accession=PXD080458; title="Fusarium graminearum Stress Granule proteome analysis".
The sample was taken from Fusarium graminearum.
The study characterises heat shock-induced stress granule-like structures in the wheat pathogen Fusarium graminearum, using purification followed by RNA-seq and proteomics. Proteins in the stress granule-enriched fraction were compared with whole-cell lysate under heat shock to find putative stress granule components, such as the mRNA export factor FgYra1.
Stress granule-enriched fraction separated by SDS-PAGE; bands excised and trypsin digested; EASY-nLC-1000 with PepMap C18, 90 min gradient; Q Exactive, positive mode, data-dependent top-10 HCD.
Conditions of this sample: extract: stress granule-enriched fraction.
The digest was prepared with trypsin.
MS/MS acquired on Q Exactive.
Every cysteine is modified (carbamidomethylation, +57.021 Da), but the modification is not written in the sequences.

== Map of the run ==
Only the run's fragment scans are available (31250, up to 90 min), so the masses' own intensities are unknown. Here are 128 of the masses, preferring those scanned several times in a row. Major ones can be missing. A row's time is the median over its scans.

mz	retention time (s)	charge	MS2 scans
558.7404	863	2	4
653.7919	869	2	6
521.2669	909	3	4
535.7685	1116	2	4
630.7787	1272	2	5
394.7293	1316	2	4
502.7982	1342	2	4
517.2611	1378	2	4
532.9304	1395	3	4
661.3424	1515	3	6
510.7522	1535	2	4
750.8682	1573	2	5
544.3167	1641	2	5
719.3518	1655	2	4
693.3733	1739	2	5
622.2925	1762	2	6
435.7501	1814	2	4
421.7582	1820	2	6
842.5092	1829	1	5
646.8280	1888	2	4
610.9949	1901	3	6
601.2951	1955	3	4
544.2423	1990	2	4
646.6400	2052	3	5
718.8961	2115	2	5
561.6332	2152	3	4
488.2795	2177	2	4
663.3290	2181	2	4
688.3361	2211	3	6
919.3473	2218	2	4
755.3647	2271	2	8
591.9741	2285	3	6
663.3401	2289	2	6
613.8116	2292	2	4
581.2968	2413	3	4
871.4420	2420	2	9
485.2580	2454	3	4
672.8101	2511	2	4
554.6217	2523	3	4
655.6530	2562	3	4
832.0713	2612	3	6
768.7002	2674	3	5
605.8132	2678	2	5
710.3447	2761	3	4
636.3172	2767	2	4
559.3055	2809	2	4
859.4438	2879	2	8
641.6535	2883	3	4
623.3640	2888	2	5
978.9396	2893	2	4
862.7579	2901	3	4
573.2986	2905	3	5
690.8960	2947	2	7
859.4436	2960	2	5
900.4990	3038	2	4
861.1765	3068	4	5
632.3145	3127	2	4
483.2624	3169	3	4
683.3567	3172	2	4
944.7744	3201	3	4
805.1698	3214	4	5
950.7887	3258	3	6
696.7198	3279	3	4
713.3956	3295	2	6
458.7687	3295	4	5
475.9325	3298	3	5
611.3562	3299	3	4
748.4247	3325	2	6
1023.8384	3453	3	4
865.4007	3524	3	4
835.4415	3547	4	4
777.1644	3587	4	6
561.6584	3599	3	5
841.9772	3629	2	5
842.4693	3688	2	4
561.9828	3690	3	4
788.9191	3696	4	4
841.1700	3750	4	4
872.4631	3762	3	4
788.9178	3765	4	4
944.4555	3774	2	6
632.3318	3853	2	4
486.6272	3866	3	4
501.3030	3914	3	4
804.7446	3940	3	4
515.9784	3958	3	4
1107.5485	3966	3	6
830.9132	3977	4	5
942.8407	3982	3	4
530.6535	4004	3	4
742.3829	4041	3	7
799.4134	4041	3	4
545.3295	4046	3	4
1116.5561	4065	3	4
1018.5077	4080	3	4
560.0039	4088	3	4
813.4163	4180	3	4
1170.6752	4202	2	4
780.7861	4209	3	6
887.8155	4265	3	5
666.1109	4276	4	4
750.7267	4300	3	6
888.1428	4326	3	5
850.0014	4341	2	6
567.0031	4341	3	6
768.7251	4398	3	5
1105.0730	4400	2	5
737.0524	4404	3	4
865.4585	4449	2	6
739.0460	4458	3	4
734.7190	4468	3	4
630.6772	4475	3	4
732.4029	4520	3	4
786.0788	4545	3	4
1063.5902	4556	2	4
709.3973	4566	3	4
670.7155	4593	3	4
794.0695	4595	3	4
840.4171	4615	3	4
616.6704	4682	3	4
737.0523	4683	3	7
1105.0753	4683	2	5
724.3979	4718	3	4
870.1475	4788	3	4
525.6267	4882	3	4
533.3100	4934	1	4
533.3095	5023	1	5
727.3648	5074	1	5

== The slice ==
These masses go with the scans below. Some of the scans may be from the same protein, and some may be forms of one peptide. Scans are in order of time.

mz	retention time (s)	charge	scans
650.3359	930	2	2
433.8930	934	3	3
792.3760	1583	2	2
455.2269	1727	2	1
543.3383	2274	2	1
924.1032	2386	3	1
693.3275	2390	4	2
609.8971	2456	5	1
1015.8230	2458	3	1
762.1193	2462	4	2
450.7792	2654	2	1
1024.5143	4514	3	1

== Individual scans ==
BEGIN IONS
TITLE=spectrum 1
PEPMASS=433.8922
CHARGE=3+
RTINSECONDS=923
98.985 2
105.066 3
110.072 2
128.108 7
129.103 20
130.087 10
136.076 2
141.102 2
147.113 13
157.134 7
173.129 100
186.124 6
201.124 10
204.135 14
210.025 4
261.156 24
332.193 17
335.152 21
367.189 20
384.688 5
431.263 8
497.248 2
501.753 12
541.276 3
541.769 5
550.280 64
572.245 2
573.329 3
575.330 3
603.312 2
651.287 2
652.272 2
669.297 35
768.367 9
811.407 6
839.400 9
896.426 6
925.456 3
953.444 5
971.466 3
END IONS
Peptide call: SIPGRGEGDVAGGK, confident, 99%
Fragment ions: {"129.103": "y1-H2O", "130.087": "y1-NH3", "147.113": "y1", "173.129": "a2", "186.124": "y2-H2O", "201.124": "b2", "204.135": "y2", "261.156": "y3", "332.193": "y4", "367.189": "y12+++", "431.263": "y5", "497.248": "internal PGRGE", "501.753": "y11++", "541.276": "y12-H2O++", "541.769": "y12-NH3++", "550.280": "y12++", "603.312": "y7"}

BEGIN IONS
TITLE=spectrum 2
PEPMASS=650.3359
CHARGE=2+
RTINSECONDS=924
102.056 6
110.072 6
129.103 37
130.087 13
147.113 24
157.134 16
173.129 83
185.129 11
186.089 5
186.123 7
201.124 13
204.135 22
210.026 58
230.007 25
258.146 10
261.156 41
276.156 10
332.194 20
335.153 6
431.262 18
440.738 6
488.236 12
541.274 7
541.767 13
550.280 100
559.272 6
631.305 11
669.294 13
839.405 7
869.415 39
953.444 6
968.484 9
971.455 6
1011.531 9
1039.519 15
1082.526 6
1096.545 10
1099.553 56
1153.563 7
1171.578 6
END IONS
Same neutral mass as scan 1, at another charge and at about the same time. Recurring here: scan 1's b2, y1, y2, y3, y4, y5 and y12++.
Peptide call: SIPGRGEGDVAGGK, probable, 90%
Fragment ions: {"102.056": "Imm-E", "129.103": "y1-H2O", "130.087": "y1-NH3", "147.113": "y1", "173.129": "a2", "186.089": "internal AGG", "186.123": "y2-H2O", "201.124": "b2", "204.135": "y2", "261.156": "y3", "332.194": "y4", "431.262": "y5", "541.274": "y12-H2O++", "541.767": "y12-NH3++", "550.280": "y12++", "869.415": "b9", "968.484": "b10", "1011.531": "a11", "1039.519": "b11", "1082.526": "y12-NH3", "1096.545": "b12", "1099.553": "y12", "1153.563": "b13"}

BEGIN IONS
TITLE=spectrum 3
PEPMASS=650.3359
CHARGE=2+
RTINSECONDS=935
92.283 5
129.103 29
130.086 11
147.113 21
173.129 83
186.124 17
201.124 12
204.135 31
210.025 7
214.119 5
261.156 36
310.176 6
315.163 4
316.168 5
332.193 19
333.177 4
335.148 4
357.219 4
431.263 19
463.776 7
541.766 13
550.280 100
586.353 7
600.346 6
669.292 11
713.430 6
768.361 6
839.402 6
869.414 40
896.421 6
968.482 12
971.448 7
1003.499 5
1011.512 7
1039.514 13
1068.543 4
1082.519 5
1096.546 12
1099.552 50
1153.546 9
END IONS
The same precursor as scan 2 and at about the same time. Recurring here: that scan's b12, y1, y2, y3, y4, y5, y12 and y12++.
Peptide call: SIPGRGEGDVAGGK, probable, 90%
Fragment ions: {"129.103": "y1-H2O", "130.086": "y1-NH3", "147.113": "y1", "173.129": "a2", "186.124": "y2-H2O", "201.124": "b2", "204.135": "y2", "261.156": "y3", "332.193": "y4", "431.263": "y5", "541.766": "y12-NH3++", "550.280": "y12++", "869.414": "b9", "968.482": "b10", "1039.514": "b11", "1068.543": "a12", "1082.519": "y12-NH3", "1096.546": "b12", "1099.552": "y12"}

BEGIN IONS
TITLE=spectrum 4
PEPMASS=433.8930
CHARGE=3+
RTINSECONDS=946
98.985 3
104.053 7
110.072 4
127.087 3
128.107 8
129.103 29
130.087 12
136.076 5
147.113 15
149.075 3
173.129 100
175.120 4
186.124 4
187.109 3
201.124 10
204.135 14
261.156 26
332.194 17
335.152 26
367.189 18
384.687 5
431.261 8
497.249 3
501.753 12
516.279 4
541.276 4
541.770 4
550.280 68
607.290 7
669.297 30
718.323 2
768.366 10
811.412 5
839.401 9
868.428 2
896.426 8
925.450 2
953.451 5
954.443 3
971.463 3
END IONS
The same neutral mass as scan 2, at another charge and at about the same time. The peaks in common include that scan's b2, y1, y2, y3, y4, y5 and y12++.
Peptide call: SIPGRGEGDVAGGK, confident, 99%
Fragment ions: {"129.103": "y1-H2O", "130.087": "y1-NH3", "147.113": "y1", "173.129": "a2", "186.124": "y2-H2O", "187.109": "y2-NH3", "201.124": "b2", "204.135": "y2", "261.156": "y3", "332.194": "y4", "367.189": "y12+++", "431.261": "y5", "497.249": "internal PGRGE", "501.753": "y11++", "541.276": "y12-H2O++", "541.770": "y12-NH3++", "550.280": "y12++"}

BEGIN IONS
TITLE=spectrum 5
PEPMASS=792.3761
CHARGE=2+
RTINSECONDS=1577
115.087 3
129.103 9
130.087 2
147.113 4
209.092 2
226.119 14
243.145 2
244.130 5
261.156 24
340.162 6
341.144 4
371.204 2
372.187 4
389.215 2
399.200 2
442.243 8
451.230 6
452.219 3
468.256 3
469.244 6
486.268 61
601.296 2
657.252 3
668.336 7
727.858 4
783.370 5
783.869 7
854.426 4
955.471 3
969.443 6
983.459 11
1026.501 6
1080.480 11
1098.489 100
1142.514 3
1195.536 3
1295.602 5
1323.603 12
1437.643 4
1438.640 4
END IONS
Peptide call: EGVRPEWEDPQNK, confident, 99%
Fragment ions: {"129.103": "y1-H2O", "130.087": "y1-NH3", "147.113": "y1", "226.119": "internal PQ", "243.145": "y2-H2O", "244.130": "y2-NH3", "261.156": "y2", "340.162": "internal PQN", "341.144": "internal DPQ", "371.204": "y3-H2O", "372.187": "y3-NH3", "389.215": "y3", "442.243": "b4", "468.256": "y4-H2O", "469.244": "y4-NH3", "486.268": "y4", "601.296": "y5", "657.252": "internal PEWED", "668.336": "b6", "727.858": "y12++", "783.370": "prec-H2O++", "783.869": "prec-NH3++", "854.426": "b7", "955.471": "a8", "983.459": "b8", "1080.480": "b9-H2O", "1098.489": "b9", "1142.514": "y9", "1195.536": "b10", "1295.602": "a11", "1323.603": "b11", "1437.643": "b12", "1438.640": "b12 M+1"}

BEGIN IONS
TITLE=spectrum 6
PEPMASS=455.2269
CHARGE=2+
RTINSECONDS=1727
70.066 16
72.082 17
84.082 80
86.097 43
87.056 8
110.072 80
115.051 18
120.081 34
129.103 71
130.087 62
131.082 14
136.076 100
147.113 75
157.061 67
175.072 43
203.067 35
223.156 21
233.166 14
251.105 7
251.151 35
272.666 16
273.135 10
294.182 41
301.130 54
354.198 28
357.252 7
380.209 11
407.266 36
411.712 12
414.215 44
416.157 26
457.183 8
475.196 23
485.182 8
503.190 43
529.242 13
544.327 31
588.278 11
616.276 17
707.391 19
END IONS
Peptide call: SDYHLFK, confident, 99%
Fragment ions: {"84.082": "Imm-K-NH3", "86.097": "Imm-L/I", "110.072": "Imm-H", "120.081": "Imm-F", "129.103": "y1-H2O", "130.087": "y1-NH3", "136.076": "Imm-Y", "147.113": "y1", "175.072": "a2", "203.067": "b2", "223.156": "internal HL-CO", "251.151": "internal HL", "272.666": "y4++", "273.135": "internal YH-CO", "294.182": "y2", "301.130": "internal YH", "354.198": "y5++", "407.266": "y3", "411.712": "y6++", "414.215": "internal YHL", "416.157": "internal DYH", "475.196": "a4", "485.182": "b4-H2O", "503.190": "b4", "529.242": "internal DYHL", "544.327": "y4", "588.278": "a5", "616.276": "b5", "707.391": "y5"}

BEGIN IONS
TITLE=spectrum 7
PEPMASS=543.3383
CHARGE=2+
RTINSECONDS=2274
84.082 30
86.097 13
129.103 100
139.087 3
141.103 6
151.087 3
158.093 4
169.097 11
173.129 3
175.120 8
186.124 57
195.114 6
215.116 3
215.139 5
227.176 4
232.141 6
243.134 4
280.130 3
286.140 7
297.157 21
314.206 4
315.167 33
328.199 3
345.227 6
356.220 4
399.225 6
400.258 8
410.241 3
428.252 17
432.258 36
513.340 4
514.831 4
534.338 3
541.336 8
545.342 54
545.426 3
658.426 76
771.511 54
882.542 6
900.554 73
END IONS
Peptide call: GKEILLSIGR, confident, 99%
Fragment ions: {"84.082": "Imm-K-NH3", "86.097": "Imm-L/I", "158.093": "y1-NH3", "169.097": "b2-NH3", "175.120": "y1", "186.124": "b2", "215.116": "y2-NH3", "215.139": "internal EI-CO", "227.176": "internal IL", "232.141": "y2", "243.134": "internal EI", "297.157": "b3-H2O", "314.206": "internal LLS", "315.167": "b3", "328.199": "y3-NH3", "345.227": "y3", "356.220": "internal EIL", "400.258": "a4", "410.241": "b4-H2O", "428.252": "b4", "432.258": "y4", "513.340": "a5", "514.831": "y9++", "534.338": "prec-H2O++", "541.336": "b5", "545.342": "y5", "658.426": "y6", "771.511": "y7", "882.542": "y8-H2O", "900.554": "y8"}

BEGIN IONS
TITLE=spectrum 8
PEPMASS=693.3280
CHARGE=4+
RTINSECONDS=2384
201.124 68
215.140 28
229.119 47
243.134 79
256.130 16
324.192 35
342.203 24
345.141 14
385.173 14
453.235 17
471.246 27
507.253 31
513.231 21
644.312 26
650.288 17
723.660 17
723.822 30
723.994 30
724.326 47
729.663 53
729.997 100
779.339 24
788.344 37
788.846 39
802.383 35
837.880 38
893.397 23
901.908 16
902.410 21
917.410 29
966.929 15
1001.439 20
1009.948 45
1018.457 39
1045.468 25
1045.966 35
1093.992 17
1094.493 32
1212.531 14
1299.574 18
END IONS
Peptide call: EVLELPASEQVEFSGHTDSAHSGSTR, confident, 99%
Fragment ions: {"201.124": "a2", "215.140": "internal LE-CO", "229.119": "b2", "243.134": "internal LE", "256.130": "internal PAS", "324.192": "b3-H2O", "342.203": "b3", "345.141": "internal SEQ", "385.173": "internal PASE", "453.235": "b4-H2O", "471.246": "b4", "507.253": "y5", "513.231": "internal PASEQ", "644.312": "y6", "650.288": "y13++", "723.822": "y14++", "724.326": "y14++ M+1", "729.663": "y21+++", "729.997": "y21+++ M+1", "779.339": "y15-H2O++", "788.344": "y15++", "788.846": "y15++ M+1", "802.383": "y8", "837.880": "y16++", "893.397": "y17-NH3++", "901.908": "y17++", "902.410": "y17++ M+1", "917.410": "y9", "1001.439": "y10-NH3", "1009.948": "y19++", "1018.457": "y10", "1045.468": "y20++", "1045.966": "y20++ M+1", "1093.992": "y21++", "1094.493": "y21++ M+1", "1212.531": "y12", "1299.574": "y13"}

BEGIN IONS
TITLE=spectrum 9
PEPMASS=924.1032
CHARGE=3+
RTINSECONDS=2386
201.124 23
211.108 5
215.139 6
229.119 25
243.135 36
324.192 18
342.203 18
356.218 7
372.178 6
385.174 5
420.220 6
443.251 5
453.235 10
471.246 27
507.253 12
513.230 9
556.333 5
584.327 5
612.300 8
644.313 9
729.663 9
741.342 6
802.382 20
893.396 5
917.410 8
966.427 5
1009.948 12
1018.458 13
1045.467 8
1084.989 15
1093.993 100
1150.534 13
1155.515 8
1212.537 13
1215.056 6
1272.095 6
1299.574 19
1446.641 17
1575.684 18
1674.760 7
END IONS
Same neutral mass as scan 8, at another charge and at about the same time. Shared peaks include scan 8's y8, y9, y10, y12, y13, y19++, y20++ and y21++.
Peptide call: EVLELPASEQVEFSGHTDSAHSGSTR, confident, 99%
Fragment ions: {"201.124": "a2", "211.108": "b2-H2O", "215.139": "internal LE-CO", "229.119": "b2", "243.135": "internal LE", "324.192": "b3-H2O", "342.203": "b3", "356.218": "internal LEL", "385.174": "internal PASE", "420.220": "y4", "443.251": "a4", "453.235": "b4-H2O", "471.246": "b4", "507.253": "y5", "513.230": "internal PASEQ", "556.333": "a5", "584.327": "b5", "612.300": "internal PASEQV", "644.313": "y6", "802.382": "y8", "893.396": "y17-NH3++", "917.410": "y9", "966.427": "y18++", "1009.948": "y19++", "1018.458": "y10", "1045.467": "y20++", "1084.989": "y21-H2O++", "1093.993": "y21++", "1150.534": "y22++", "1155.515": "y11", "1212.537": "y12", "1215.056": "y23++", "1299.574": "y13", "1446.641": "y14", "1575.684": "y15", "1674.760": "y16"}

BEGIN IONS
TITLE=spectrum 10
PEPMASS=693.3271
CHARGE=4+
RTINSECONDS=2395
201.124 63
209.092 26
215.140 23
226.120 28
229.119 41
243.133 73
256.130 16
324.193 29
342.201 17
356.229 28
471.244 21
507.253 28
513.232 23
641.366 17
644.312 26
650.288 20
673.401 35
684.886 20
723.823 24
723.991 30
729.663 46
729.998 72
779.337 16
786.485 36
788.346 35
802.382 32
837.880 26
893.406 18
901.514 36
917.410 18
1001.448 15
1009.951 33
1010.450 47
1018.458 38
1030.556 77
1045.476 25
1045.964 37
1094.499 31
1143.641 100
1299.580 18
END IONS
The same precursor as scan 8 and at about the same time. The peaks in common include scan 8's y10, y13, y13++, y14++, y15++, y16++, y19++ and y21+++.
Peptide call: EVLELPASEQVEFSGHTDSAHSGSTR, confident, 99%
Fragment ions: {"201.124": "a2", "215.140": "internal LE-CO", "229.119": "b2", "243.133": "internal LE", "256.130": "internal PAS", "324.193": "b3-H2O", "342.201": "b3", "471.244": "b4", "507.253": "y5", "513.232": "internal PASEQ", "644.312": "y6", "650.288": "y13++", "723.823": "y14++", "729.663": "y21+++", "729.998": "y21+++ M+1", "779.337": "y15-H2O++", "788.346": "y15++", "802.382": "y8", "837.880": "y16++", "917.410": "y9", "1009.951": "y19++", "1010.450": "y19++ M+1", "1018.458": "y10", "1299.580": "y13"}

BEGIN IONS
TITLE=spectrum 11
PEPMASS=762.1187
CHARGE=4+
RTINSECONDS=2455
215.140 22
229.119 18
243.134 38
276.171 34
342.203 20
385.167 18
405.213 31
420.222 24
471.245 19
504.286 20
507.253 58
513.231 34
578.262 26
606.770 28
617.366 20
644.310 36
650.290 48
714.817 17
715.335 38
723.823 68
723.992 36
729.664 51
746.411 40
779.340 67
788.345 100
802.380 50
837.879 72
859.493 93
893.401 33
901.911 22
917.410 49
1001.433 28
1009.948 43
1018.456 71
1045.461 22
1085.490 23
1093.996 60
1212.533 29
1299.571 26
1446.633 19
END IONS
Relative to scan 9, the neutral mass is about 275.16 Da heavier. Shared peaks include that scan's y9, y10, y12, y13, y14, y19++, y20++ and y21++. Moved by the same mass: scan 9's b2 to 504.286 (b4 here), b3 to 617.366 (b5 here), b4 to 746.411 (b6 here), b5 to 859.493 (b7 here).
Peptide call: FKEVLELPASEQVEFSGHTDSAHSGSTR, confident, 99%
Fragment ions: {"215.140": "internal LE-CO", "229.119": "internal EV", "243.134": "internal LE", "276.171": "b2", "342.203": "internal EVL", "405.213": "b3", "420.222": "y4", "471.245": "internal EVLE", "504.286": "b4", "507.253": "y5", "513.231": "internal PASEQ", "578.262": "y11++", "606.770": "y12++", "617.366": "b5", "644.310": "y6", "650.290": "y13++", "714.817": "y14-H2O++", "723.823": "y14++", "729.664": "y21+++", "746.411": "b6", "779.340": "y15-H2O++", "788.345": "y15++", "802.380": "y8", "837.879": "y16++", "859.493": "b7", "893.401": "y17-NH3++", "901.911": "y17++", "917.410": "y9", "1001.433": "y10-NH3", "1009.948": "y19++", "1018.456": "y10", "1045.461": "y20++", "1093.996": "y21++", "1212.533": "y12", "1299.571": "y13", "1446.633": "y14"}

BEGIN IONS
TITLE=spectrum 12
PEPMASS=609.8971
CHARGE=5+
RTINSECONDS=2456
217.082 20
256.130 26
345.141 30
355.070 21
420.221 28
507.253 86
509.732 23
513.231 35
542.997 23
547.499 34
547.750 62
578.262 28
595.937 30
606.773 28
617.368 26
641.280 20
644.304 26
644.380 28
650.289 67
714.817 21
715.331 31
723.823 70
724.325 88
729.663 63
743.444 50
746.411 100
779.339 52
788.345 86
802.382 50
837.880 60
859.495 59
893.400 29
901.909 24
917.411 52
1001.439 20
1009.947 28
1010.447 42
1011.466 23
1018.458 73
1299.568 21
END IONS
The same neutral mass as scan 11, in a different charge state and at about the same time. Recurring here: that scan's y13, y13++, y14++, y15++, y16++, y17++, y19++ and y21+++.
Peptide call: FKEVLELPASEQVEFSGHTDSAHSGSTR, confident, 99%
Fragment ions: {"217.082": "internal SE", "256.130": "internal PAS", "345.141": "internal SEQ", "420.221": "y4", "507.253": "y5", "509.732": "y10++", "513.231": "internal PASEQ", "578.262": "y11++", "606.773": "y12++", "617.368": "b5", "641.280": "y13-H2O++", "650.289": "y13++", "714.817": "y14-H2O++", "723.823": "y14++", "724.325": "y14++ M+1", "729.663": "y21+++", "746.411": "b6", "779.339": "y15-H2O++", "788.345": "y15++", "802.382": "y8", "837.880": "y16++", "859.495": "b7", "893.400": "y17-NH3++", "901.909": "y17++", "917.411": "y9", "1001.439": "y10-NH3", "1009.947": "y19++", "1010.447": "y19++ M+1", "1018.458": "y10", "1299.568": "y13"}

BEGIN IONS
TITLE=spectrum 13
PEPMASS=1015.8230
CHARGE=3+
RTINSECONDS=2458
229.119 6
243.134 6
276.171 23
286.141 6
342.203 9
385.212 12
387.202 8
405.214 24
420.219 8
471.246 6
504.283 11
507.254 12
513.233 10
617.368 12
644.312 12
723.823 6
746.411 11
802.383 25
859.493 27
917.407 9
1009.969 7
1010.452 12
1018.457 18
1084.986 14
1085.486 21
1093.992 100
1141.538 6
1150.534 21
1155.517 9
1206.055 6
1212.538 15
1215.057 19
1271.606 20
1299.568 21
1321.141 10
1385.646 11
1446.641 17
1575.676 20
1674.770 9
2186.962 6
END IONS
Same neutral mass as scan 11, in a different charge state and at about the same time. Shared peaks include that scan's y8, y9, y10, y12, y13, y14, y14++ and y21++.
Peptide call: FKEVLELPASEQVEFSGHTDSAHSGSTR, confident, 99%
Fragment ions: {"229.119": "internal EV", "243.134": "internal LE", "276.171": "b2", "342.203": "internal EVL", "387.202": "b3-H2O", "405.214": "b3", "420.219": "y4", "471.246": "internal EVLE", "504.283": "b4", "507.254": "y5", "513.233": "internal PASEQ", "617.368": "b5", "644.312": "y6", "723.823": "y14++", "746.411": "b6", "802.383": "y8", "859.493": "b7", "917.407": "y9", "1018.457": "y10", "1084.986": "y21-H2O++", "1085.486": "y21-NH3++", "1093.992": "y21++", "1141.538": "y22-H2O++", "1150.534": "y22++", "1155.517": "y11", "1206.055": "y23-H2O++", "1212.538": "y12", "1215.057": "y23++", "1271.606": "y24++", "1299.568": "y13", "1321.141": "y25++", "1385.646": "b26++", "1446.641": "y14", "1575.676": "y15", "2186.962": "y21"}

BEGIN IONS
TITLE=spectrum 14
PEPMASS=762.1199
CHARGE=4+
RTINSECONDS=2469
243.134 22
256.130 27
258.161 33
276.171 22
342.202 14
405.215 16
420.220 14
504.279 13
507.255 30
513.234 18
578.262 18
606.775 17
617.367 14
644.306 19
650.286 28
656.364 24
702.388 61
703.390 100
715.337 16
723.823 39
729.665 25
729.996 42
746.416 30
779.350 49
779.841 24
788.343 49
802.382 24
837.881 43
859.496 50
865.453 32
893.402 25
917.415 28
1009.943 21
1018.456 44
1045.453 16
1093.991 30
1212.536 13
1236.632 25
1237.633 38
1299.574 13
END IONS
Same neutral mass as scan 12, at another charge and at about the same time. Recurring here: that scan's y12++, y13, y13++, y14++, y15++, y16++, y19++ and y21+++.
Peptide call: FKEVLELPASEQVEFSGHTDSAHSGSTR, confident, 99%
Fragment ions: {"243.134": "internal LE", "256.130": "internal PAS", "258.161": "b2-H2O", "276.171": "b2", "342.202": "internal EVL", "405.215": "b3", "420.220": "y4", "504.279": "b4", "507.255": "y5", "513.234": "internal PASEQ", "578.262": "y11++", "606.775": "y12++", "617.367": "b5", "644.306": "y6", "650.286": "y13++", "715.337": "y7", "723.823": "y14++", "729.665": "y21+++", "729.996": "y21+++ M+1", "746.416": "b6", "779.350": "y15-H2O++", "779.841": "y15-NH3++", "788.343": "y15++", "802.382": "y8", "837.881": "y16++", "859.496": "b7", "865.453": "b15-NH3++", "893.402": "y17-NH3++", "917.415": "y9", "1009.943": "y19++", "1018.456": "y10", "1045.453": "y20++", "1093.991": "y21++", "1212.536": "y12", "1299.574": "y13"}

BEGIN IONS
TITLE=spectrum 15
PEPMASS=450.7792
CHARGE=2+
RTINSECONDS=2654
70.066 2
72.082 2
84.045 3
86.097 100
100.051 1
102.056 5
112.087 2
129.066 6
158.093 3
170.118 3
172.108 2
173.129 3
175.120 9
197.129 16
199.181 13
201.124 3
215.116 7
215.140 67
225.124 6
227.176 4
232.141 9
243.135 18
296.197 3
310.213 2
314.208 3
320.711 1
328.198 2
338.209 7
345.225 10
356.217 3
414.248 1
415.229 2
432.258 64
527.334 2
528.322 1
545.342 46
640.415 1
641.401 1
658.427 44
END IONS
Relative to scan 7, this peptide measures about 185.12 Da lighter. The peaks in common include scan 7's y1, y2, y3, y4, y5 and y6. Shifted by that mass: that scan's b4 to 243.135 (b2 here), b5 to 356.217 (b3 here).
Peptide call: EILLSIGR, confident, 99%
Fragment ions: {"84.045": "Imm-E-H2O", "86.097": "Imm-L/I", "102.056": "a1", "112.087": "Imm-R-NH3", "158.093": "y1-NH3", "173.129": "internal LS-CO", "175.120": "y1", "199.181": "internal IL-CO", "201.124": "internal LS", "215.116": "y2-NH3", "215.140": "a2", "225.124": "b2-H2O", "227.176": "internal IL", "232.141": "y2", "243.135": "b2", "296.197": "internal LLS-H2O", "314.208": "internal LLS", "320.711": "y6-H2O++", "328.198": "y3-NH3", "338.209": "b3-H2O", "345.225": "y3", "356.217": "b3", "414.248": "y4-H2O", "415.229": "y4-NH3", "432.258": "y4", "527.334": "y5-H2O", "545.342": "y5", "640.415": "y6-H2O", "641.401": "y6-NH3", "658.427": "y6"}

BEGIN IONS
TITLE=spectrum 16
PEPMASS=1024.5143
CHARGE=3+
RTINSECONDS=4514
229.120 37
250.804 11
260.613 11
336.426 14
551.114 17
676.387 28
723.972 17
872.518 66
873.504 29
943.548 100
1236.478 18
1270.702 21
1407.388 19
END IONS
Peptide call: EVITFDSVEEFWGVYNNVAPVSELSLK, possible, 60%; or anything else, possible, 40%
Fragment ions: {"229.120": "b2", "676.387": "y6", "872.518": "y8", "943.548": "y9", "1270.702": "y12"}

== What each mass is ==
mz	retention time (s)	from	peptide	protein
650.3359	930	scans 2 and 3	SIPGRGEGDVAGGK	Uncharacterized protein (A0A2H3FS21)
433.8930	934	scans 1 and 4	SIPGRGEGDVAGGK	Uncharacterized protein (A0A2H3FS21)
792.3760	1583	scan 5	EGVRPEWEDPQNK	Uncharacterized protein (A0A2H3FS21)
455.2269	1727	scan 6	SDYHLFK	Uncharacterized protein (A0A2H3FS21)
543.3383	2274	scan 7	GKEILLSIGR	Uncharacterized protein (A0A2H3FS21)
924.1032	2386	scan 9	EVLELPASEQVEFSGHTDSAHSGSTR	Uncharacterized protein (A0A2H3FS21)
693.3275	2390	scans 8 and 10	EVLELPASEQVEFSGHTDSAHSGSTR	Uncharacterized protein (A0A2H3FS21)
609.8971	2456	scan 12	FKEVLELPASEQVEFSGHTDSAHSGSTR	Uncharacterized protein (A0A2H3FS21)
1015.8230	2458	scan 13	FKEVLELPASEQVEFSGHTDSAHSGSTR	Uncharacterized protein (A0A2H3FS21)
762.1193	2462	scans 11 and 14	FKEVLELPASEQVEFSGHTDSAHSGSTR	Uncharacterized protein (A0A2H3FS21)
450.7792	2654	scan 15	EILLSIGR	Uncharacterized protein (A0A2H3FS21)
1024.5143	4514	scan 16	EVITFDSVEEFWGVYNNVAPVSELSLK (uncertain)	Uncharacterized protein (A0A2H3FS21), if the peptide is right

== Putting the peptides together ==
- Scans 1, 2, 3, 4, 5, 6, 7, 8, 9, 10, 11, 12, 13, 14 and 15: 7 peptides of Uncharacterized protein (FUG_LOCUS431643, A0A2H3FS21, Gibberella zeae). These scans cover residues 106-125, 190-203, 210-219 and 221-248 of its 255 residues. Scan 16 may belong here too.